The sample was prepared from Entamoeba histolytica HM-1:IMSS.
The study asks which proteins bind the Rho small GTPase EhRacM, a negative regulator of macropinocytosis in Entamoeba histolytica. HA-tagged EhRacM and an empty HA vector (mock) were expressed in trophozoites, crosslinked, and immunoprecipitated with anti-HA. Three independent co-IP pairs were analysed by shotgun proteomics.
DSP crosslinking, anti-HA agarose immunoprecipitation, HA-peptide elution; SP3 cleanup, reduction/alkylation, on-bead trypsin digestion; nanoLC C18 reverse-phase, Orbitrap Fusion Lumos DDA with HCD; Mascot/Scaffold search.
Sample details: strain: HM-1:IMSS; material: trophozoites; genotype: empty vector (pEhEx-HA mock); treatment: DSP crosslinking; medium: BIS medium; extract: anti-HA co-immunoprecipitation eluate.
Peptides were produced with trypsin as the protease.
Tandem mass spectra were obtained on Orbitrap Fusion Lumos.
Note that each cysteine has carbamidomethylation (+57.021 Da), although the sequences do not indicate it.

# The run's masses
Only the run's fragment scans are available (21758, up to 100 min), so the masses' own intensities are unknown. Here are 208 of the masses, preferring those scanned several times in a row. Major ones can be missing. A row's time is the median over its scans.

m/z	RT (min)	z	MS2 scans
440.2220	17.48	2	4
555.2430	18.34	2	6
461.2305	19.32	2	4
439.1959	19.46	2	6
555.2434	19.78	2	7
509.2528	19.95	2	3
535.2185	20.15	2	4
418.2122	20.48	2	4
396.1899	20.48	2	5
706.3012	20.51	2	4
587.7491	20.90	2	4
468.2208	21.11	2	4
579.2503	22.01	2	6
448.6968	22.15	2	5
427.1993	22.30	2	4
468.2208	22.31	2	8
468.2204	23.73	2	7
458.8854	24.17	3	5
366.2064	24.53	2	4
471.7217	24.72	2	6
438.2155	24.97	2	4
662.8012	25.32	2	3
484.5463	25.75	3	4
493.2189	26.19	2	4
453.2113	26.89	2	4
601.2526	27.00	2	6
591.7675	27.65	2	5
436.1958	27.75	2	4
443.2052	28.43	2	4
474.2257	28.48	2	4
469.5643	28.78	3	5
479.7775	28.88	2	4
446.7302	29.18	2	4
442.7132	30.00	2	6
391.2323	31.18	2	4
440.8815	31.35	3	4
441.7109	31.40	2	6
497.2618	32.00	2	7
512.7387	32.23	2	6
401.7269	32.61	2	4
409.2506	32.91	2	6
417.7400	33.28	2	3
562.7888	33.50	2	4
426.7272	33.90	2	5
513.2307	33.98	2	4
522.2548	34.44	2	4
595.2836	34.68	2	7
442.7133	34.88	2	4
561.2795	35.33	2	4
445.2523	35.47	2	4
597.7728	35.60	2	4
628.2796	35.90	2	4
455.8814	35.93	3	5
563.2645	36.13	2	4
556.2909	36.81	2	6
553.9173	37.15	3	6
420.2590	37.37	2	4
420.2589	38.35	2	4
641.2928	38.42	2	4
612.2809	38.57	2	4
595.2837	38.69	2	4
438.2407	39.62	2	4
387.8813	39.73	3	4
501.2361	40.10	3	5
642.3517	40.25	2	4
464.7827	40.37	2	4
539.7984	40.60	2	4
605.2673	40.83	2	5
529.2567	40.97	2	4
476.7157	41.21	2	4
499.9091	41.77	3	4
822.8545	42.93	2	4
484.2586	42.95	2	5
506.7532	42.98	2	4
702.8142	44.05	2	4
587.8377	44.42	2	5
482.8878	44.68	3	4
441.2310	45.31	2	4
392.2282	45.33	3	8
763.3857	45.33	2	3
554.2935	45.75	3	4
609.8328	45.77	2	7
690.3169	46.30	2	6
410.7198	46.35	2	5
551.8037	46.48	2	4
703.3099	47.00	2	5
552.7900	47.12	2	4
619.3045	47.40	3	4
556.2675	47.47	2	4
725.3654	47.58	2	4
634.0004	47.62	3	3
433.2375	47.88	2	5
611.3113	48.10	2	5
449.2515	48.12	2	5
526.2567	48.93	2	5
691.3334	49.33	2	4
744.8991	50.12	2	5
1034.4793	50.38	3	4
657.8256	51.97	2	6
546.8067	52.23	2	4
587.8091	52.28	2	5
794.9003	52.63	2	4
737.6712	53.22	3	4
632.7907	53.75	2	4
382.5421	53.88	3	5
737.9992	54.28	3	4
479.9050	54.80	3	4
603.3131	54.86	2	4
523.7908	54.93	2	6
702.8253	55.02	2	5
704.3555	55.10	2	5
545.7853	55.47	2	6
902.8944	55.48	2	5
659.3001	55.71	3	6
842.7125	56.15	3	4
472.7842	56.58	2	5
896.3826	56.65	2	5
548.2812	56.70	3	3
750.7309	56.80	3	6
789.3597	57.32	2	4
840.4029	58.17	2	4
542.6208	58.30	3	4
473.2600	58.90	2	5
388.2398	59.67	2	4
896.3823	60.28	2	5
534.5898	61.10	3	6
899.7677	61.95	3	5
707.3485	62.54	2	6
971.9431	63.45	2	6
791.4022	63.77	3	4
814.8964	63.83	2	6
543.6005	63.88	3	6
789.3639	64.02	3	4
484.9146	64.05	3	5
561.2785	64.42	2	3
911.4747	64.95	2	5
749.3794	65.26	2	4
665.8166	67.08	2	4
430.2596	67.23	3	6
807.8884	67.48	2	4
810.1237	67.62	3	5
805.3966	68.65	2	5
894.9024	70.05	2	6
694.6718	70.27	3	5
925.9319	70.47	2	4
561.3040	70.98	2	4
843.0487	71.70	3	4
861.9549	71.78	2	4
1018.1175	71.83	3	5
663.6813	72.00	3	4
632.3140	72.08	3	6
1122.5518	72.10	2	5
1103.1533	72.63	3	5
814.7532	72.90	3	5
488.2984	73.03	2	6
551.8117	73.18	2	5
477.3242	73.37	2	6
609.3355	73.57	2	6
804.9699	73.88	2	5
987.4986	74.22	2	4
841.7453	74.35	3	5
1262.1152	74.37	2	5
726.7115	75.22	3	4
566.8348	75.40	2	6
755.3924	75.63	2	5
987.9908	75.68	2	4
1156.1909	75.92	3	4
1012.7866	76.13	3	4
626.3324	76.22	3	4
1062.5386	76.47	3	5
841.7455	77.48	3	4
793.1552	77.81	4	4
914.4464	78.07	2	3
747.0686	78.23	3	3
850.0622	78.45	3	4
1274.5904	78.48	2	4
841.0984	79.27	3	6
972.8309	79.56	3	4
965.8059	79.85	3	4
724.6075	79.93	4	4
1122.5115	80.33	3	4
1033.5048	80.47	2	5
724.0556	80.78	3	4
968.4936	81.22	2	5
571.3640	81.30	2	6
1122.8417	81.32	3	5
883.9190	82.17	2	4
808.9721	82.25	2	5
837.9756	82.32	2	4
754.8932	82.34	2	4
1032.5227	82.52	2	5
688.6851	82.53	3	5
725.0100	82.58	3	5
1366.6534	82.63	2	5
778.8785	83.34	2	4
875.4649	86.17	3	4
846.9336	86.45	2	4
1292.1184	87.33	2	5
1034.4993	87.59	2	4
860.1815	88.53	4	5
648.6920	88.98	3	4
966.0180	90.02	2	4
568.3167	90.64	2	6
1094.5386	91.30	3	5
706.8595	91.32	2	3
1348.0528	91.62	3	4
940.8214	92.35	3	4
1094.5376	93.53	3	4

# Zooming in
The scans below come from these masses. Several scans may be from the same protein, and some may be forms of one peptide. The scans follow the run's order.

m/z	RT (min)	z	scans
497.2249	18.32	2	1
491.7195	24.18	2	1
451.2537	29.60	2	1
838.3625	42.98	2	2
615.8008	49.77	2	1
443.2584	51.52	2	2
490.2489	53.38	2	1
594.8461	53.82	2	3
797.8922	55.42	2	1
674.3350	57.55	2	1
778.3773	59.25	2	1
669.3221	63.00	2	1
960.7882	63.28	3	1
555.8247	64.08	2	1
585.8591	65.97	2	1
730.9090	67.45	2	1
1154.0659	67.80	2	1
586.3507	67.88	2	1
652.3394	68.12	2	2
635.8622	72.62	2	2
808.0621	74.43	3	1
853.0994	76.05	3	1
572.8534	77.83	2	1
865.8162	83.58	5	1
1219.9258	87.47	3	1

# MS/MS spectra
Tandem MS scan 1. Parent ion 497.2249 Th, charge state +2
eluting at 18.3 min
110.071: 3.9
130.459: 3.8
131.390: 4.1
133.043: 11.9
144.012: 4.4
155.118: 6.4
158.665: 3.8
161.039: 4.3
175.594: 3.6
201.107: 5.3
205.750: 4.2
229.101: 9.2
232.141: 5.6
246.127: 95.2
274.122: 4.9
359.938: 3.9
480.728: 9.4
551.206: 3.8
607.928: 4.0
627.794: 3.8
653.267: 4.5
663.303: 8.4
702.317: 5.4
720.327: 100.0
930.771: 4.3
Likeliest peptide: CIGSNTEGR (90%)
Assigned peaks:
- y7, 720.327
- a2, 246.127
- a1, 133.043
- y6, 663.303
- y2, 232.141
- y7-H2O, 702.317
- b2, 274.122

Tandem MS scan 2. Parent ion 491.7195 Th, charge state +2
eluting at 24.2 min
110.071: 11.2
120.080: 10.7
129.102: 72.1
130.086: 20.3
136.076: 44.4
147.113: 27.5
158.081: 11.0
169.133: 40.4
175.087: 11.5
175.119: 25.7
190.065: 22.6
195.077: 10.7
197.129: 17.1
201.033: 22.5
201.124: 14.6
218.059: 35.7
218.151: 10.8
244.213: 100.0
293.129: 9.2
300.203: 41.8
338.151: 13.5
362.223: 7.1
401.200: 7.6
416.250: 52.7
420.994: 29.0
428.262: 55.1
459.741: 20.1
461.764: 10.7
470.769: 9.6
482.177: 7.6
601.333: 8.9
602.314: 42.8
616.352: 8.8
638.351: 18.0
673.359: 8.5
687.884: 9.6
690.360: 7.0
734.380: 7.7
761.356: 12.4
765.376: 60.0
Likeliest peptide: GCYGEPTAK (99%)
Assigned peaks:
- y1-H2O, 129.102
- y7, 765.376
- y4, 416.250
- Imm-Y, 136.076
- y6, 602.314
- b2, 218.059
- y1, 147.113
- a2, 190.065
- y1-NH3, 130.086
- y2-NH3, 201.124
- y2, 218.151

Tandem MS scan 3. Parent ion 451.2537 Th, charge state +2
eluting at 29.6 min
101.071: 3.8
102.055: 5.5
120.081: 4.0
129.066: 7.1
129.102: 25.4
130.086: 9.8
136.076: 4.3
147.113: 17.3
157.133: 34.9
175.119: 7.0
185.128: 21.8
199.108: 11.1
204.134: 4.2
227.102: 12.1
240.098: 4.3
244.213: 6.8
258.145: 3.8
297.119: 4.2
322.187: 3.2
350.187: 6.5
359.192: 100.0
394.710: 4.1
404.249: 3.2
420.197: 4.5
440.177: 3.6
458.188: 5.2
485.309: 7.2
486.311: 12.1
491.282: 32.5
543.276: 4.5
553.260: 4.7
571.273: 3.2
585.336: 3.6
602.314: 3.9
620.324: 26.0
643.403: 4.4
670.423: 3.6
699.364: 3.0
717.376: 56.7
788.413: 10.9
Likeliest peptide: IAPESGSLK (99%)
Assigned peaks:
- y7²⁺, 359.192
- y7, 717.376
- a2, 157.133
- y5, 491.282
- y6, 620.324
- y1-H2O, 129.102
- b2, 185.128
- y1, 147.113
- int. PE, 227.102
- int. PE-CO, 199.108
- y8, 788.413
- y1-NH3, 130.086
- y7-H2O²⁺, 350.187
- Imm-E, 102.055
- int. PESGS, 458.188
- y8²⁺, 394.710
- y6-H2O, 602.314
- int. GSL, 258.145
- y4, 404.249
- int. PESGSL, 571.273
- y7-H2O, 699.364

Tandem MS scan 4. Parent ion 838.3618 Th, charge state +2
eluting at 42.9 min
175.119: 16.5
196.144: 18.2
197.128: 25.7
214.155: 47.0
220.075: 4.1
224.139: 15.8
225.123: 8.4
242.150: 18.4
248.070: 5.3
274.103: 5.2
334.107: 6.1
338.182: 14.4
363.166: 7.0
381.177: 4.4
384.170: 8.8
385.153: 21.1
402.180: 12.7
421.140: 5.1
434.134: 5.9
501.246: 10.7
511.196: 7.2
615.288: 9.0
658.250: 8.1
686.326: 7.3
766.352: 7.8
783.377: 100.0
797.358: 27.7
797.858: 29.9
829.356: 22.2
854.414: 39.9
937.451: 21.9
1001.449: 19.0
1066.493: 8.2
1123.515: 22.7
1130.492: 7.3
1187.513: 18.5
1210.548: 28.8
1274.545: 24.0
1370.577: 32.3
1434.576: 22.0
Likeliest peptide: QLCSGEM[Oxidation]APANYYR (99%)
Assigned peaks:
- y6, 783.377
- a2, 214.155
- y7, 854.414
- y12-CH4SO, 1370.577
- y11-CH4SO, 1210.548
- y11, 1274.545
- y10-CH4SO, 1123.515
- prec-H2O²⁺, 829.356
- y12, 1434.576
- y8-CH4SO, 937.451
- b3-NH3, 385.153
- y8, 1001.449
- y10, 1187.513
- b2, 242.150
- y1, 175.119
- b2-H2O, 224.139
- y2, 338.182
- b3, 402.180
- y3, 501.246
- y4, 615.288
- b3-H2O, 384.170
- b2-NH3, 225.123
- y9-CH4SO, 1066.493
- b6-NH3, 658.250
- y6-NH3, 766.352
- y5, 686.326
- y9, 1130.492
- int. GEM[Oxidation], 334.107
- int. CSGE, 434.134
- int. CS, 248.070
- int. SGE, 274.103
- int. SGEM[Oxidation], 421.140
- int. CS-CO, 220.075

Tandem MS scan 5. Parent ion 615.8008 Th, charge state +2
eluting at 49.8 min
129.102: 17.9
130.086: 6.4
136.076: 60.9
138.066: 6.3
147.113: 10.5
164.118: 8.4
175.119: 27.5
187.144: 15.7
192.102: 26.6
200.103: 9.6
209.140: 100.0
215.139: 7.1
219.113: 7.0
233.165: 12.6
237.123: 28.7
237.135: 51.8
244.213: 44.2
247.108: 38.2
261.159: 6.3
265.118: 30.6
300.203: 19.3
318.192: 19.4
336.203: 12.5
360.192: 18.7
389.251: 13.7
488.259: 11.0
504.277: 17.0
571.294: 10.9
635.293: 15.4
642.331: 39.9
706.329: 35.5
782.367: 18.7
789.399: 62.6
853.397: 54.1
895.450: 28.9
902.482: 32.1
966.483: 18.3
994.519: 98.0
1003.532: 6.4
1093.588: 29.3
Likeliest peptide: YTIFAM[Oxidation]NAQR (99%)
Assigned peaks:
- y7-CH4SO, 789.399
- Imm-Y, 136.076
- y7, 853.397
- y6-CH4SO, 642.331
- b2-H2O, 247.108
- y6, 706.329
- y8-CH4SO, 902.482
- b2, 265.118
- a2, 237.123
- y1, 175.119
- b3-H2O, 360.192
- y8, 966.483
- y5, 635.293
- y4, 488.259
- y5-CH4SO, 571.294
- y9-CH4SO, 1003.532
Further peaks fit a co-eluting peptide: HVVIYDDLTR (2+), giving b2 237.135, b3 336.203, y3 389.251, y4 504.277, y6 782.367, y7 895.450, y8 994.519, y9 1093.588

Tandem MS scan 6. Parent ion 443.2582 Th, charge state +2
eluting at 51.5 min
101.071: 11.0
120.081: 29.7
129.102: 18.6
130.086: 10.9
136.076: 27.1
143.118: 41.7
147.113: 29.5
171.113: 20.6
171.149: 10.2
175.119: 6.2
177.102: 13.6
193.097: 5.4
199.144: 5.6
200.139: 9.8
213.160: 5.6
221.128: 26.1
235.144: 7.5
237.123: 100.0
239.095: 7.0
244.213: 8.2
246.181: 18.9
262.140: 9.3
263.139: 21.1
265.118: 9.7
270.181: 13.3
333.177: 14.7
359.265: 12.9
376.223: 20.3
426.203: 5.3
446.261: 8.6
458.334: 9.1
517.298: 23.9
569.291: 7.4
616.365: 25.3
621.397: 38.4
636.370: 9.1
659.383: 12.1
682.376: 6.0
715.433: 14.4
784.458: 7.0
Likeliest peptide: TYYVLVK (99%)
Assigned peaks:
- a2, 237.123
- y5, 621.397
- y1, 147.113
- Imm-Y, 136.076
- int. YVL, 376.223
- y2, 246.181
- y1-H2O, 129.102
- y3, 359.265
- y1-NH3, 130.086
- b2, 265.118
- y4, 458.334
- y6, 784.458
- int. YYV, 426.203

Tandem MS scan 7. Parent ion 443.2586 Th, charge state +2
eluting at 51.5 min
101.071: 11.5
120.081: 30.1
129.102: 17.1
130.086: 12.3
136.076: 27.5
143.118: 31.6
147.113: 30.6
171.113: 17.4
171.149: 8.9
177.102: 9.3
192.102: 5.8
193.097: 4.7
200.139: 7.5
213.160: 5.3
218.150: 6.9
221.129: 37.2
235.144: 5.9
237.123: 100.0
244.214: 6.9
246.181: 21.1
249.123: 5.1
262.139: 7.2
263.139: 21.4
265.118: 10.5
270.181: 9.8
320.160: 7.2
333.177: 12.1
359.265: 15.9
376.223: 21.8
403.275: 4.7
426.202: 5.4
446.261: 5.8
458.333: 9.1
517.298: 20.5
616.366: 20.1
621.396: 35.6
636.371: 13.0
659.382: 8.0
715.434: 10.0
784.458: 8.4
Same precursor as scan 6 and at about the same time. The peaks in common include that scan's b2, y1, y2, y3, y4, y5 and y6.
Likeliest peptide: TYYVLVK (99%)
Assigned peaks:
- a2, 237.123
- y5, 621.396
- y1, 147.113
- Imm-Y, 136.076
- int. YVL, 376.223
- int. YV, 263.139
- y2, 246.181
- y1-H2O, 129.102
- y3, 359.265
- y1-NH3, 130.086
- b2, 265.118
- y4, 458.333
- y6, 784.458
- int. YV-CO, 235.144
- int. YYV, 426.202
- int. VL, 213.160

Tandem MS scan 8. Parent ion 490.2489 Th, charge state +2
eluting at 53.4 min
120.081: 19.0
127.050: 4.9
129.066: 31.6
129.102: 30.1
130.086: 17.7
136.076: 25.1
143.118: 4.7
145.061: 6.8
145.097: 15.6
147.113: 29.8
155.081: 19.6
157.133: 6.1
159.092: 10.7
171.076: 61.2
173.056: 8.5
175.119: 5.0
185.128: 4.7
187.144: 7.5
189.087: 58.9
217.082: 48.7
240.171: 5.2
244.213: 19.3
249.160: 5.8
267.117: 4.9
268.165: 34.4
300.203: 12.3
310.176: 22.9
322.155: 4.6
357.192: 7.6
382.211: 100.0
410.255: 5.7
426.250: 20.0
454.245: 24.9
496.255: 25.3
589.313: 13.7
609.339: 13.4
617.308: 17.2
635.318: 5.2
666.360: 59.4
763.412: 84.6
Likeliest peptide: TDPGLWYK (99%)
Assigned peaks:
- y6²⁺, 382.211
- y6, 763.412
- y5, 666.360
- a2, 189.087
- b2, 217.082
- int. PGL, 268.165
- y1-H2O, 129.102
- y1, 147.113
- y3, 496.255
- Imm-Y, 136.076
- int. PGLW, 454.245
- y2, 310.176
- int. PG, 155.081
- y1-NH3, 130.086
- int. PGLWY, 617.308
- y4, 609.339
- Imm-W, 159.092
- int. GLW, 357.192

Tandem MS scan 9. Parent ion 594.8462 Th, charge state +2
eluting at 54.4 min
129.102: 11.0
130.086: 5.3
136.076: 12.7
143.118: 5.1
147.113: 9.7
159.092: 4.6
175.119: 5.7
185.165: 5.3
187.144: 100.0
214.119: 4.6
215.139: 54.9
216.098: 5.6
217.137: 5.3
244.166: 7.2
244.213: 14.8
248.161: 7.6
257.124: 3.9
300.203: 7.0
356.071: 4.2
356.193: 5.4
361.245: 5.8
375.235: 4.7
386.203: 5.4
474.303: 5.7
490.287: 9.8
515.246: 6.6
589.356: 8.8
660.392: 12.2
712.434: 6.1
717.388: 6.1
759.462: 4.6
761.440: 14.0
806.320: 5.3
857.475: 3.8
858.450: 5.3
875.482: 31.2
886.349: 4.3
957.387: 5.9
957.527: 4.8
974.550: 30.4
Likeliest peptide: TLVNTAVEITK (99%)
Assigned peaks:
- a2, 187.144
- b2, 215.139
- y8, 875.482
- y9, 974.550
- y7, 761.440
- y6, 660.392
- y1-H2O, 129.102
- y4, 490.287
- y1, 147.113
- y5, 589.356
- y2, 248.161
- y3, 361.245
- int. NT, 216.098
- int. VNTA, 386.203
- y8-NH3, 858.450
- y1-NH3, 130.086
- y9-NH3, 957.527
- int. VN, 214.119
- y8-H2O, 857.475

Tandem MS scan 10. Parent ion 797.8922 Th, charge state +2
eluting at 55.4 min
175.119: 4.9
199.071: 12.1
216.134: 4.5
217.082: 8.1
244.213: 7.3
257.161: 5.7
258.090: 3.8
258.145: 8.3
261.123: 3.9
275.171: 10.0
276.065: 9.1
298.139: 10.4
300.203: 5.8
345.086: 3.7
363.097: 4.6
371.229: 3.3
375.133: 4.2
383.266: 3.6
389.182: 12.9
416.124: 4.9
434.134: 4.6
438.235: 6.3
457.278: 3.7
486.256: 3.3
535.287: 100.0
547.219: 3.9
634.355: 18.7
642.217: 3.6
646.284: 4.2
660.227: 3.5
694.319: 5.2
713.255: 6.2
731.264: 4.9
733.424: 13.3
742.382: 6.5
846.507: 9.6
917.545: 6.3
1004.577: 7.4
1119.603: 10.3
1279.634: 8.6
Likeliest peptide: ESVCDSAIVVPYQK (99%)
Assigned peaks:
- y4, 535.287
- y5, 634.355
- y6, 733.424
- int. PYQ, 389.182
- b2-H2O, 199.071
- b3-H2O, 298.139
- y10, 1119.603
- y2, 275.171
- y7, 846.507
- int. CD, 276.065
- y11, 1279.634
- y2-NH3, 258.145
- b2, 217.082
- y9, 1004.577
- y3, 438.235
- y8, 917.545
- y2-H2O, 257.161
- b7-H2O, 731.264
- int. CDSA, 434.134
- int. CDS, 363.097
- int. VCD, 375.133
- int. PY, 261.123
- int. CDS-H2O, 345.086
- int. AIVV, 383.266
- b6-H2O, 660.227
- int. SAIV, 371.229

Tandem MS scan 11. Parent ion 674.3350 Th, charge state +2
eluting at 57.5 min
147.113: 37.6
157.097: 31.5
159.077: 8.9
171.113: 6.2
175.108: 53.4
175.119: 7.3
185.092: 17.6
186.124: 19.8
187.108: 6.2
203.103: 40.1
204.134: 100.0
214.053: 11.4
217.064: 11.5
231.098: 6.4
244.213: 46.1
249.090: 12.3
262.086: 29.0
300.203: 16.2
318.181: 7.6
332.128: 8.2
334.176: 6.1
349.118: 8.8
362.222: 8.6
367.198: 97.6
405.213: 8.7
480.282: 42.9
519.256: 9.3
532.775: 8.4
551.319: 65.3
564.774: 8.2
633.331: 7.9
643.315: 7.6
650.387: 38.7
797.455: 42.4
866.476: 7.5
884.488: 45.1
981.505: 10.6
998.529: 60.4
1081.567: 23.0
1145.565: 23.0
Likeliest peptide: TTM[Oxidation]NSFVALYGK (99%)
Assigned peaks:
- y2, 204.134
- y3, 367.198
- y5, 551.319
- y9, 998.529
- a2, 175.108
- y8, 884.488
- y4, 480.282
- y7, 797.455
- b2, 203.103
- y6, 650.387
- y1, 147.113
- int. M[Oxidation]N, 262.086
- y10-CH4SO, 1081.567
- y10, 1145.565
- y2-H2O, 186.124
- b2-H2O, 185.092
- int. TM[Oxidation], 249.090
- y9-NH3, 981.505
- int. M[Oxidation]NS, 349.118
- int. SFVA, 405.213
- b3-H2O, 332.128
- y10-NH3²⁺, 564.774
- int. FVA, 318.181
- y8-H2O, 866.476
- int. VA, 171.113
- y2-NH3, 187.108
- int. SFV, 334.176

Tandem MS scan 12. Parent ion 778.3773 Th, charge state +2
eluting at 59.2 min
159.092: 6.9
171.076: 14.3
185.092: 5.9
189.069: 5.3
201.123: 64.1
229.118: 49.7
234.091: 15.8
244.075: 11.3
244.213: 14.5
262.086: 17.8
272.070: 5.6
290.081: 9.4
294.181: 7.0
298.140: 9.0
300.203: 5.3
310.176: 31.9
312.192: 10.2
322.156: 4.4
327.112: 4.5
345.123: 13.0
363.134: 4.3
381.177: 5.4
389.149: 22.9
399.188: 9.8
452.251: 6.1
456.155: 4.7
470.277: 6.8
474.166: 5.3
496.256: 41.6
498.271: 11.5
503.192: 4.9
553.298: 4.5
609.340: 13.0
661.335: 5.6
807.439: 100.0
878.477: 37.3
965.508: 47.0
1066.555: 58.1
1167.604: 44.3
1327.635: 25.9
Likeliest peptide: VECTTSAPTLWYK (99%)
Assigned peaks:
- y6, 807.439
- a2, 201.123
- y9, 1066.555
- b2, 229.118
- y8, 965.508
- y10, 1167.604
- y3, 496.256
- y7, 878.477
- y2, 310.176
- y11, 1327.635
- b3, 389.149
- int. CT, 262.086
- int. CT-CO, 234.091
- y4, 609.340
- int. CTT-H2O, 345.123
- int. PTLW, 498.271
- int. CT-H2O, 244.075
- int. PTL, 312.192
- int. EC, 290.081
- int. PTL-H2O, 294.181
- Imm-W, 159.092
- int. EC-H2O, 272.070
- int. PTLWY, 661.335
- int. CTT, 363.134

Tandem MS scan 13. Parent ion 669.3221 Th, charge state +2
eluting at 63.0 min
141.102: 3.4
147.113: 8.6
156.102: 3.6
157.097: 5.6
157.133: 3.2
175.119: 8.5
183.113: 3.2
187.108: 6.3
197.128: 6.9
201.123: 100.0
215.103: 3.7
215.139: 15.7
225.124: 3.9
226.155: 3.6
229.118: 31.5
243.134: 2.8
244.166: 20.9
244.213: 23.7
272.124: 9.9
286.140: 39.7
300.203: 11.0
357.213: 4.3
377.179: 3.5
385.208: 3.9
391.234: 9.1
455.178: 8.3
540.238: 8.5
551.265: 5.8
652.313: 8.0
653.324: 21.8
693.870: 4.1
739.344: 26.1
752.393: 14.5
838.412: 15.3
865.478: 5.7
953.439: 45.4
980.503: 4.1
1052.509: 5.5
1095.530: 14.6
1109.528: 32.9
Likeliest peptide: DIGVDVSTCFPK (99%)
Assigned peaks:
- a2, 201.123
- y8, 953.439
- b3, 286.140
- y10, 1109.528
- b2, 229.118
- y6, 739.344
- y2, 244.166
- y7, 838.412
- int. GVD, 272.124
- y3, 391.234
- y1, 147.113
- y5, 652.313
- int. VS, 187.108
- y4, 551.265
- int. GV, 157.097
- y9, 1052.509
- a4, 357.213
- b4, 385.208
- int. VD, 215.103
- y2-H2O, 226.155

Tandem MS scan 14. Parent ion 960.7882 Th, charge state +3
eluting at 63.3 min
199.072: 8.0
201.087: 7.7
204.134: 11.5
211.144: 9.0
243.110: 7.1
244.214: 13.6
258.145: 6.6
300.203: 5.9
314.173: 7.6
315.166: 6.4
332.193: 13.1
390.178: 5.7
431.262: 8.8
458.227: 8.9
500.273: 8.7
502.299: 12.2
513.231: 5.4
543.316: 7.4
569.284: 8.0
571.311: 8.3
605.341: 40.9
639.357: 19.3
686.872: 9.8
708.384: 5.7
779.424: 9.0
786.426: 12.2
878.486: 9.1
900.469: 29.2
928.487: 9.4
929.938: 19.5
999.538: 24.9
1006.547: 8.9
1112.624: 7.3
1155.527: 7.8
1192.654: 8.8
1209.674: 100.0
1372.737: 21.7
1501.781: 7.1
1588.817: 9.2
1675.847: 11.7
Likeliest peptide: LAESGIDNSCSASSEYPIVNFHAVQGK (99%)
Assigned peaks:
- y11, 1209.674
- y11²⁺, 605.341
- y8, 900.469
- y9, 999.538
- y12, 1372.737
- y6, 639.357
- y3, 332.193
- y5, 502.299
- y7, 786.426
- y15, 1675.847
- y2, 204.134
- y12²⁺, 686.872
- y14, 1588.817
- int. PI, 211.144
- b5, 458.227
- y4, 431.262
- y11-NH3, 1192.654
- y9²⁺, 500.273
- b6, 571.311
- y21²⁺, 1155.527
- int. AE, 201.087
- b3, 314.173
- a6, 543.316
- y10, 1112.624
- y13, 1501.781
- int. SGI, 258.145
- y3-NH3, 315.166
- int. PIVNFH, 708.384

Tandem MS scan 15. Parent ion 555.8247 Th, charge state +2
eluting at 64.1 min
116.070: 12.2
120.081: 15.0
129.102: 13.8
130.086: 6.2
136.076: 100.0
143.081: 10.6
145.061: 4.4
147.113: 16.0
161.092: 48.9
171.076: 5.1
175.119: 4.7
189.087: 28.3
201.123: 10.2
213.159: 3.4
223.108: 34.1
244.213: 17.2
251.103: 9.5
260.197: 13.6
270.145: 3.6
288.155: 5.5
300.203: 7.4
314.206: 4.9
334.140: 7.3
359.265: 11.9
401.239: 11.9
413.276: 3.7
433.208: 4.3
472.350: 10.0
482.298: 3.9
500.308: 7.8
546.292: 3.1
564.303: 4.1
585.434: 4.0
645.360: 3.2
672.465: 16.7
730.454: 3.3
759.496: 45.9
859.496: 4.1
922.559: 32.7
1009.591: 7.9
Likeliest peptide: TSYSSILVLK (99%)
Assigned peaks:
- Imm-Y, 136.076
- a2, 161.092
- y7, 759.496
- int. SY-CO, 223.108
- y8, 922.559
- b2, 189.087
- y6, 672.465
- y1, 147.113
- y1-H2O, 129.102
- y2, 260.197
- y3, 359.265
- int. SSIL, 401.239
- int. SI, 201.123
- y4, 472.350
- int. SY, 251.103
- y9, 1009.591
- b3-H2O, 334.140
- y1-NH3, 130.086
- int. SSI, 288.155
- b2-H2O, 171.076
- int. SIL, 314.206
- y5, 585.434
- int. SILV, 413.276
- int. SSI-H2O, 270.145
- int. LV, 213.159

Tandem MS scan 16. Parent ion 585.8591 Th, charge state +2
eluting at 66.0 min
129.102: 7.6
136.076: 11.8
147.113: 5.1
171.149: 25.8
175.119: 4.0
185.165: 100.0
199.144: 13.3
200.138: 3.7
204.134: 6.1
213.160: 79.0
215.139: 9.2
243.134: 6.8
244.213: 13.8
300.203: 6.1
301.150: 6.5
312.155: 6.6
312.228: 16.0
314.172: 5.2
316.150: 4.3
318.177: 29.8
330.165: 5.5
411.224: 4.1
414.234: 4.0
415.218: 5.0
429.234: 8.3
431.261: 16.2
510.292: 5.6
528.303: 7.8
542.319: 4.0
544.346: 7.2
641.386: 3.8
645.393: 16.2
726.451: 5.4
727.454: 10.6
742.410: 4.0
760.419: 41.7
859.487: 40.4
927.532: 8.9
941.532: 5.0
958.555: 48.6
Likeliest peptide: LVVVDTLINGK (99%)
Assigned peaks:
- a2, 185.165
- b2, 213.160
- y9, 958.555
- y7, 760.419
- y8, 859.487
- y3, 318.177
- int. VV-CO, 171.149
- y6, 645.393
- y4, 431.261
- b3, 312.228
- int. VV, 199.144
- int. TL, 215.139
- int. VDTL, 429.234
- y1-H2O, 129.102
- y5, 544.346
- int. DTL-H2O, 312.155
- y3-NH3, 301.150
- y2, 204.134
- int. DTL, 330.165
- int. VVD, 314.172
- y1, 147.113
- y9-NH3, 941.532
- int. VVDT, 415.218
- int. VDT, 316.150
- y7-H2O, 742.410
- y4-NH3, 414.234

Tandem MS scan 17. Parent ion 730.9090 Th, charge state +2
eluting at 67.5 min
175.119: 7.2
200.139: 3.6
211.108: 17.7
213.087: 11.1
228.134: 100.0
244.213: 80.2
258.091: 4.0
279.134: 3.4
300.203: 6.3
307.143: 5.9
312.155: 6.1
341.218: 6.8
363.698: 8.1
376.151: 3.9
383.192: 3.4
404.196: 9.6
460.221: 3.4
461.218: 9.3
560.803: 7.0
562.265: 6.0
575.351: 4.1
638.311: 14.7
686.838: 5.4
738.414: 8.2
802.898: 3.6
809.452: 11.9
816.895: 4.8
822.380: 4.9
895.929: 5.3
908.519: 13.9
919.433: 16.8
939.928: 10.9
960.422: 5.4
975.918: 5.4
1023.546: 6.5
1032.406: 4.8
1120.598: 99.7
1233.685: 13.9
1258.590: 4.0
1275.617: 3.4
Likeliest peptide: VQIPDVAYTVTVR (99%)
Assigned peaks:
- b2, 228.134
- y10, 1120.598
- b2-NH3, 211.108
- y11, 1233.685
- y8, 908.519
- y7, 809.452
- int. PD, 213.087
- y6, 738.414
- y1, 175.119
- y10²⁺, 560.803
- b3, 341.218
- y9, 1023.546
- int. PDV, 312.155
- y5, 575.351
- a2, 200.139
- int. PDVA, 383.192

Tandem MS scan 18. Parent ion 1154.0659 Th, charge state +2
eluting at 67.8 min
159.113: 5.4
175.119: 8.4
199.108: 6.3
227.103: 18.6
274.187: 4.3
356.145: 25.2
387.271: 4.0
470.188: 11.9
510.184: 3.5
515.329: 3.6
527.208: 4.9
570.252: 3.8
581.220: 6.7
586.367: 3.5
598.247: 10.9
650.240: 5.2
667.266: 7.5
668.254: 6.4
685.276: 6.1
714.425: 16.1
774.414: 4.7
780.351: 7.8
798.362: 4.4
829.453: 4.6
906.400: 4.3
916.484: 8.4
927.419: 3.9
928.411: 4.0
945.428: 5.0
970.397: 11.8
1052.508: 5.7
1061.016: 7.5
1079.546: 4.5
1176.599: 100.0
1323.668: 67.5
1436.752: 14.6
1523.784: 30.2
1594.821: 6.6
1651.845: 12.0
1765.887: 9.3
Likeliest peptide: SVPEENGASIFPYSDQAQIVR (99%)
Assigned peaks:
- y10, 1176.599
- y11, 1323.668
- y13, 1523.784
- int. PEE, 356.145
- int. PE, 227.103
- y6, 714.425
- y12, 1436.752
- y15, 1651.845
- int. PEEN, 470.188
- int. PEENGA, 598.247
- y16, 1765.887
- y1, 175.119
- y8, 916.484
- y19²⁺, 1061.016
- y14, 1594.821
- int. PE-CO, 199.108
- y19-NH3²⁺, 1052.508
- a2, 159.113
- int. PEENG, 527.208
- y7, 829.453
- y9, 1079.546
- y2, 274.187
- y3, 387.271
- y4, 515.329
- y5, 586.367

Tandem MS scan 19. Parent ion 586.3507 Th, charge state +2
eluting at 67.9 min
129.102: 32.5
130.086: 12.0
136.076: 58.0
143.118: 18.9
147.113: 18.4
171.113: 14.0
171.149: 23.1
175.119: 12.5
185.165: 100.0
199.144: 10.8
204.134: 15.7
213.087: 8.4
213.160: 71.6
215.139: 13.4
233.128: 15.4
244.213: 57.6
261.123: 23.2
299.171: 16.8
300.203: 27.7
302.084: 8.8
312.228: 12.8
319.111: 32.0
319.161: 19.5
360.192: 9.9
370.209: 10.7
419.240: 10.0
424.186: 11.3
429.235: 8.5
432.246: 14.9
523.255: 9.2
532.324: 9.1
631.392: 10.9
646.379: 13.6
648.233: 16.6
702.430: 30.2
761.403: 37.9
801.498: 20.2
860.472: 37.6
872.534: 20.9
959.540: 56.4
Against scan 16, this peptide measures about 0.98 Da heavier. Shared peaks include scan 16's b2, b3, y1 and y2. Moved by the same mass: that scan's y3 to 319.161, y4 to 432.246, y6 to 646.379, y7 to 761.403, y8 to 860.472.
Likeliest peptide: LVVVDTLIN[Deamidated]GK (99%)
Assigned peaks:
- a2, 185.165
- b2, 213.160
- y9, 959.540
- y7, 761.403
- y8, 860.472
- y1-H2O, 129.102
- int. VV-CO, 171.149
- y3, 319.161
- y1, 147.113
- y2, 204.134
- y4, 432.246
- y6, 646.379
- int. TL, 215.139
- b3, 312.228
- y1-NH3, 130.086
- int. VV, 199.144
- int. VDTL, 429.235

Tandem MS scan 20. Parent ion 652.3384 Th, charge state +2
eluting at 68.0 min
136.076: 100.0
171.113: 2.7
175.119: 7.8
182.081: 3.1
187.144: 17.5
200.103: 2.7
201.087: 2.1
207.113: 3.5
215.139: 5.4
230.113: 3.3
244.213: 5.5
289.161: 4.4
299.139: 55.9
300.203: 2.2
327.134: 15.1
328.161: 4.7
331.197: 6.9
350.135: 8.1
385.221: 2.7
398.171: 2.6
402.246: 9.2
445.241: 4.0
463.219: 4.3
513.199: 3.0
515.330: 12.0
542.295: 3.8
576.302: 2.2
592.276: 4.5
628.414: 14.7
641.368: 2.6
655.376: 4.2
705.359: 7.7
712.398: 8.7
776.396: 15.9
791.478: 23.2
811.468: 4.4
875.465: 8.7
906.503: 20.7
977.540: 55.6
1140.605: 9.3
Likeliest peptide: YYADYLILNR (99%)
Assigned peaks:
- Imm-Y, 136.076
- a2, 299.139
- y8, 977.540
- y6, 791.478
- y7, 906.503
- b2, 327.134
- y5, 628.414
- y4, 515.330
- y9, 1140.605
- y3, 402.246
- int. YAD, 350.135
- y1, 175.119
- y2, 289.161
- int. ADYL, 463.219
- y7-NH3²⁺, 445.241
- b4, 513.199
- y3-NH3, 385.221
- b3, 398.171

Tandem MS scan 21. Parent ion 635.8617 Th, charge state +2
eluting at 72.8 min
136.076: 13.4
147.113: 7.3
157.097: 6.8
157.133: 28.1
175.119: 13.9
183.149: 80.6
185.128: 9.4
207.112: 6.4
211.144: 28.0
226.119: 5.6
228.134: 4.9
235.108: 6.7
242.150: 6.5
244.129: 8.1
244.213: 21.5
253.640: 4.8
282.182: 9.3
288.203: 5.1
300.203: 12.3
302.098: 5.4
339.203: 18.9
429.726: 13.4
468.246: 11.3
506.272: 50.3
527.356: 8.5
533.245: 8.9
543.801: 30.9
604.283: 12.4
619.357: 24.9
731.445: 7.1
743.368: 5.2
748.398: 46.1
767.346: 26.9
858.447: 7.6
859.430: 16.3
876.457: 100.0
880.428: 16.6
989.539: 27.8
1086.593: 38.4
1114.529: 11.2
Likeliest peptide: ALPIQELPFSR (99%)
Assigned peaks:
- y7, 876.457
- int. LP-CO, 183.149
- y4, 506.272
- y6, 748.398
- y9, 1086.593
- y9²⁺, 543.801
- a2, 157.133
- int. LP, 211.144
- y8, 989.539
- y5, 619.357
- int. PIQ, 339.203
- y7-NH3, 859.430
- y1, 175.119
- y7-H2O²⁺, 429.726
- int. PIQE, 468.246
- b2, 185.128
- b3, 282.182
- y7-H2O, 858.447
- int. FS, 235.108
- int. IQ, 242.150
- int. FS-CO, 207.112

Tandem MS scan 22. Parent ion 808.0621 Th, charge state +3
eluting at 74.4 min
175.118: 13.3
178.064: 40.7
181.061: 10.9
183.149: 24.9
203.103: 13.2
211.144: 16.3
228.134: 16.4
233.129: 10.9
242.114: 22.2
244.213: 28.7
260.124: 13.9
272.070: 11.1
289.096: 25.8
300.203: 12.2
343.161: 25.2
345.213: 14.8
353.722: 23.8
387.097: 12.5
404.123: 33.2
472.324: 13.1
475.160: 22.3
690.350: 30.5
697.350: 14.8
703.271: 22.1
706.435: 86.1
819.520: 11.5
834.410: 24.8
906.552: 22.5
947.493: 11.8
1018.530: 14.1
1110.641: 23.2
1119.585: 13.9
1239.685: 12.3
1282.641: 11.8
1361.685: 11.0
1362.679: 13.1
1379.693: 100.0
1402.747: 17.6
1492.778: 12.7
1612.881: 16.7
Likeliest peptide: CQDALDVQLPYTALHTFSNTK (99%)
Assigned peaks:
- y12, 1379.693
- b3, 404.123
- y12²⁺, 690.350
- b2, 289.096
- int. DVQ, 343.161
- int. LP-CO, 183.149
- y7, 834.410
- b4, 475.160
- b6, 703.271
- int. VQ, 228.134
- int. LP, 211.144
- y6, 697.350
- y9, 1018.530
- y10, 1119.585
- y12-NH3, 1362.679
- y13, 1492.778
- b3-NH3, 387.097
- y8, 947.493
- y11, 1282.641
- b2-NH3, 272.070
- y12-H2O, 1361.685

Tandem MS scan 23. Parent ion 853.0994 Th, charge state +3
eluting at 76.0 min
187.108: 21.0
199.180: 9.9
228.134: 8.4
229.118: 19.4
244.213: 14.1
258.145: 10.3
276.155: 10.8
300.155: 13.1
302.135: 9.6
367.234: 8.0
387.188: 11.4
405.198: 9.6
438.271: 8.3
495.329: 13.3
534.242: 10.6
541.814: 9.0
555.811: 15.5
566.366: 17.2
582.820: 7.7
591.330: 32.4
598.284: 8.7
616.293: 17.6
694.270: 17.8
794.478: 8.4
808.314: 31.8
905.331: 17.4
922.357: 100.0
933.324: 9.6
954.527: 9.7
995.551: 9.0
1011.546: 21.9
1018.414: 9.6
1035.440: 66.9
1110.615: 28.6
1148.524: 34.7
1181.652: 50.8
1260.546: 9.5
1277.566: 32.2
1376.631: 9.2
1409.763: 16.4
Likeliest peptide: SVDSNLKPIGVAVELINNCEEEK (99%)
Assigned peaks:
- y7, 922.357
- y8, 1035.440
- b12, 1181.652
- y9, 1148.524
- b12²⁺, 591.330
- y10, 1277.566
- y6, 808.314
- b11, 1110.615
- b10, 1011.546
- b2, 187.108
- int. VE, 229.118
- y5, 694.270
- b6, 616.293
- y7-NH3, 905.331
- b14, 1409.763
- b11²⁺, 555.811
- int. AVE, 300.155
- y3-H2O, 387.188
- y2, 276.155
- y4, 534.242
- y2-H2O, 258.145
- b9, 954.527
- b3, 302.135
- y3, 405.198
- y8-NH3, 1018.414
- y10-NH3, 1260.546
- y11, 1376.631
- b6-H2O, 598.284
- int. NL, 228.134
- int. PIGVA, 438.271
- int. PIGV, 367.234
- b12-NH3²⁺, 582.820

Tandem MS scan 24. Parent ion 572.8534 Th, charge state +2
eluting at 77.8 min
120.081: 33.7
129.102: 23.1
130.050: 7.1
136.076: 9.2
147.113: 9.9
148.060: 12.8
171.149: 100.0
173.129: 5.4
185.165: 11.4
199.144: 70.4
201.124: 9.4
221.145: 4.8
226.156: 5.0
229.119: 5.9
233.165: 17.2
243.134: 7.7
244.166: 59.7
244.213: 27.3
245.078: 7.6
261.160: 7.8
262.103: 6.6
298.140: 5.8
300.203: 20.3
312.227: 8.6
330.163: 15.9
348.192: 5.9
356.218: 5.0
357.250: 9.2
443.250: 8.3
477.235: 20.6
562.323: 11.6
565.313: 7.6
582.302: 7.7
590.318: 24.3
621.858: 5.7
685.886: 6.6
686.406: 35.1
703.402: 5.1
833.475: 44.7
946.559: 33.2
Likeliest peptide: VVIFSLEIPK (99%)
Assigned peaks:
- a2, 171.149
- b2, 199.144
- y2, 244.166
- y7, 833.475
- y6, 686.406
- Imm-F, 120.081
- y8, 946.559
- y1-H2O, 129.102
- int. FSLE, 477.235
- int. IF-CO, 233.165
- int. SLE, 330.163
- y1, 147.113
- int. SL, 201.124
- y3, 357.250
- b3, 312.227
- int. SLEI, 443.250
- int. IF, 261.160
- int. LE, 243.134
- int. IFS, 348.192
- int. SL-CO, 173.129
- y2-H2O, 226.156
- int. LEI, 356.218

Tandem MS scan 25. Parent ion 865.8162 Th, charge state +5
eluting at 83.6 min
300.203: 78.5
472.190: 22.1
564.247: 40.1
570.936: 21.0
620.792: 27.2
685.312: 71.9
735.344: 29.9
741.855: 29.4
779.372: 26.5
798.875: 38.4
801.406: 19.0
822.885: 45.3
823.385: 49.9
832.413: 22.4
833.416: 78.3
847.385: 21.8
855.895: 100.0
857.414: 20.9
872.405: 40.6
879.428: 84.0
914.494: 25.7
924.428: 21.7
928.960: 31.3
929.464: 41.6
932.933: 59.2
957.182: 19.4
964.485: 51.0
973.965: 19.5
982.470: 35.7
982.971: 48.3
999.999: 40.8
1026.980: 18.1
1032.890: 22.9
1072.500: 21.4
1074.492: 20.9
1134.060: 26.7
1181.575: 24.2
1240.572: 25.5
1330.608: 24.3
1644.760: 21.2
Likeliest peptide: TASHDRCDIALELNNPGVFSEAAVISNLEESIHGCNSVAK (90%)
Assigned peaks:
- b15²⁺, 855.895
- y16²⁺, 879.428
- b12²⁺, 685.312
- b17²⁺, 932.933
- y18²⁺, 964.485
- y15²⁺ isotope, 823.385
- b18²⁺ isotope, 982.971
- y15²⁺, 822.885
- y17²⁺ isotope, 929.464
- y19²⁺, 999.999
- y8, 872.405
- b10²⁺, 564.247
- b14²⁺, 798.875
- b18²⁺, 982.470
- y17²⁺, 928.960
- y7, 735.344
- b13²⁺, 741.855
- b11²⁺, 620.792
- y14²⁺, 779.372
- b11, 1240.572
- y12, 1330.608
- y22²⁺, 1181.575
- b8²⁺, 472.190
- b15-NH3²⁺, 847.385
- b17-NH3²⁺, 924.428
- y15, 1644.760
- b15³⁺, 570.936
- b18-NH3²⁺, 973.965

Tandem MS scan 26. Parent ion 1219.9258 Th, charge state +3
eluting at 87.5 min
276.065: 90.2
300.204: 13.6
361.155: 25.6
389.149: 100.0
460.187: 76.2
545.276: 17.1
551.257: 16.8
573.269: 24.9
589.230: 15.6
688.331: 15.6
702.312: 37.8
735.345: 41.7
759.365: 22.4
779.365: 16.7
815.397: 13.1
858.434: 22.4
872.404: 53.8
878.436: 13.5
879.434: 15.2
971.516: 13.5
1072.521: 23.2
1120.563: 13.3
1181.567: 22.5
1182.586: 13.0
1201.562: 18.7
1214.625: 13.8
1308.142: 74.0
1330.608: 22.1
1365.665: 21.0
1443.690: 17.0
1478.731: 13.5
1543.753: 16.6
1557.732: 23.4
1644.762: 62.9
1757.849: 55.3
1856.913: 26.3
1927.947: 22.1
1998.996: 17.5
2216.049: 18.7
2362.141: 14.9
Against scan 25, this peptide measures about 667.29 Da lighter. The peaks in common include that scan's y7, y8, y12, y14²⁺, y15, y16²⁺ and y22²⁺. Moved by the same mass: that scan's b11 to 573.269 (b5 here).
Likeliest peptide: CDIALELNNPGVFSEAAVISNLEESIHGCNSVAK (99%)
Assigned peaks:
- b3, 389.149
- b2, 276.065
- b4, 460.187
- y25²⁺, 1308.142
- y15, 1644.762
- y16, 1757.849
- y8, 872.404
- y7, 735.345
- b6, 702.312
- y17, 1856.913
- a3, 361.155
- b5, 573.269
- y14, 1557.732
- y10, 1072.521
- y22²⁺, 1181.567
- y12, 1330.608
- y18, 1927.947
- y11, 1201.562
- y19, 1998.996
- a5, 545.276
- b13, 1443.690
- y14²⁺, 779.365
- y16²⁺, 879.434
- y22, 2362.141
- y28²⁺, 1478.731
- b7, 815.397

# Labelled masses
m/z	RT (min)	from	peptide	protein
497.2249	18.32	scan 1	CIGSNTEGR	Uncharacterized protein (C4M342)
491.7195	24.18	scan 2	GCYGEPTAK	Uncharacterized protein (C4M342)
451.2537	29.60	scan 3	IAPESGSLK	Uncharacterized protein (C4M342)
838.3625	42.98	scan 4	QLCSGEM[Oxidation]APANYYR	Uncharacterized protein (C4M342)
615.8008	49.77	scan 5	YTIFAM[Oxidation]NAQR	Uncharacterized protein (C4M342)
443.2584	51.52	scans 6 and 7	TYYVLVK	Uncharacterized protein (C4M342)
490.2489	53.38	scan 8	TDPGLWYK	Uncharacterized protein (C4M342)
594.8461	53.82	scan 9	TLVNTAVEITK	Uncharacterized protein (C4M342)
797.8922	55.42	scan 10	ESVCDSAIVVPYQK	Uncharacterized protein (C4M342)
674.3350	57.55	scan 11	TTM[Oxidation]NSFVALYGK	Uncharacterized protein (C4M342)
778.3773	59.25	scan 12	VECTTSAPTLWYK	Uncharacterized protein (C4M342)
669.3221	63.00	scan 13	DIGVDVSTCFPK	Uncharacterized protein (C4M342)
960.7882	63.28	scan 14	LAESGIDNSCSASSEYPIVNFHAVQGK	Uncharacterized protein (C4M342)
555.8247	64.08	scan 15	TSYSSILVLK	Uncharacterized protein (C4M342)
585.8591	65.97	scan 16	LVVVDTLINGK	Uncharacterized protein (C4M342)
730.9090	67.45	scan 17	VQIPDVAYTVTVR	Uncharacterized protein (C4M342)
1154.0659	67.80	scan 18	SVPEENGASIFPYSDQAQIVR	Uncharacterized protein (C4M342)
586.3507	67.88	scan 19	LVVVDTLIN[Deamidated]GK	Uncharacterized protein (C4M342)
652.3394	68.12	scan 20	YYADYLILNR	Uncharacterized protein (C4M342)
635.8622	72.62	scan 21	ALPIQELPFSR	Uncharacterized protein (C4M342)
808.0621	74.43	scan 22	CQDALDVQLPYTALHTFSNTK	Uncharacterized protein (C4M342)
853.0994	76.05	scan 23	SVDSNLKPIGVAVELINNCEEEK	Uncharacterized protein (C4M342)
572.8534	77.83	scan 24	VVIFSLEIPK	Uncharacterized protein (C4M342)
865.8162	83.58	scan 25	TASHDRCDIALELNNPGVFSEAAVISNLEESIHGCNSVAK	Uncharacterized protein (C4M342)
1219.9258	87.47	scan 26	CDIALELNNPGVFSEAAVISNLEESIHGCNSVAK	Uncharacterized protein (C4M342)

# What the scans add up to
- Scans 1, 2, 3, 4, 5, 6, 7, 8, 9, 10, 11, 12, 13, 14, 15, 16, 17, 18, 19, 20, 21, 22, 23, 24, 25 and 26: 24 peptides of Uncharacterized protein (EHI_059830, C4M342). These scans cover residues 43-51, 102-135, 166-186, 194-206, 229-239, 256-265, 304-314, 357-379, 430-477, 489-498, 564-584, 587-600, 606-646, 684-717, 737-749 and 755-766 of its 904 residues.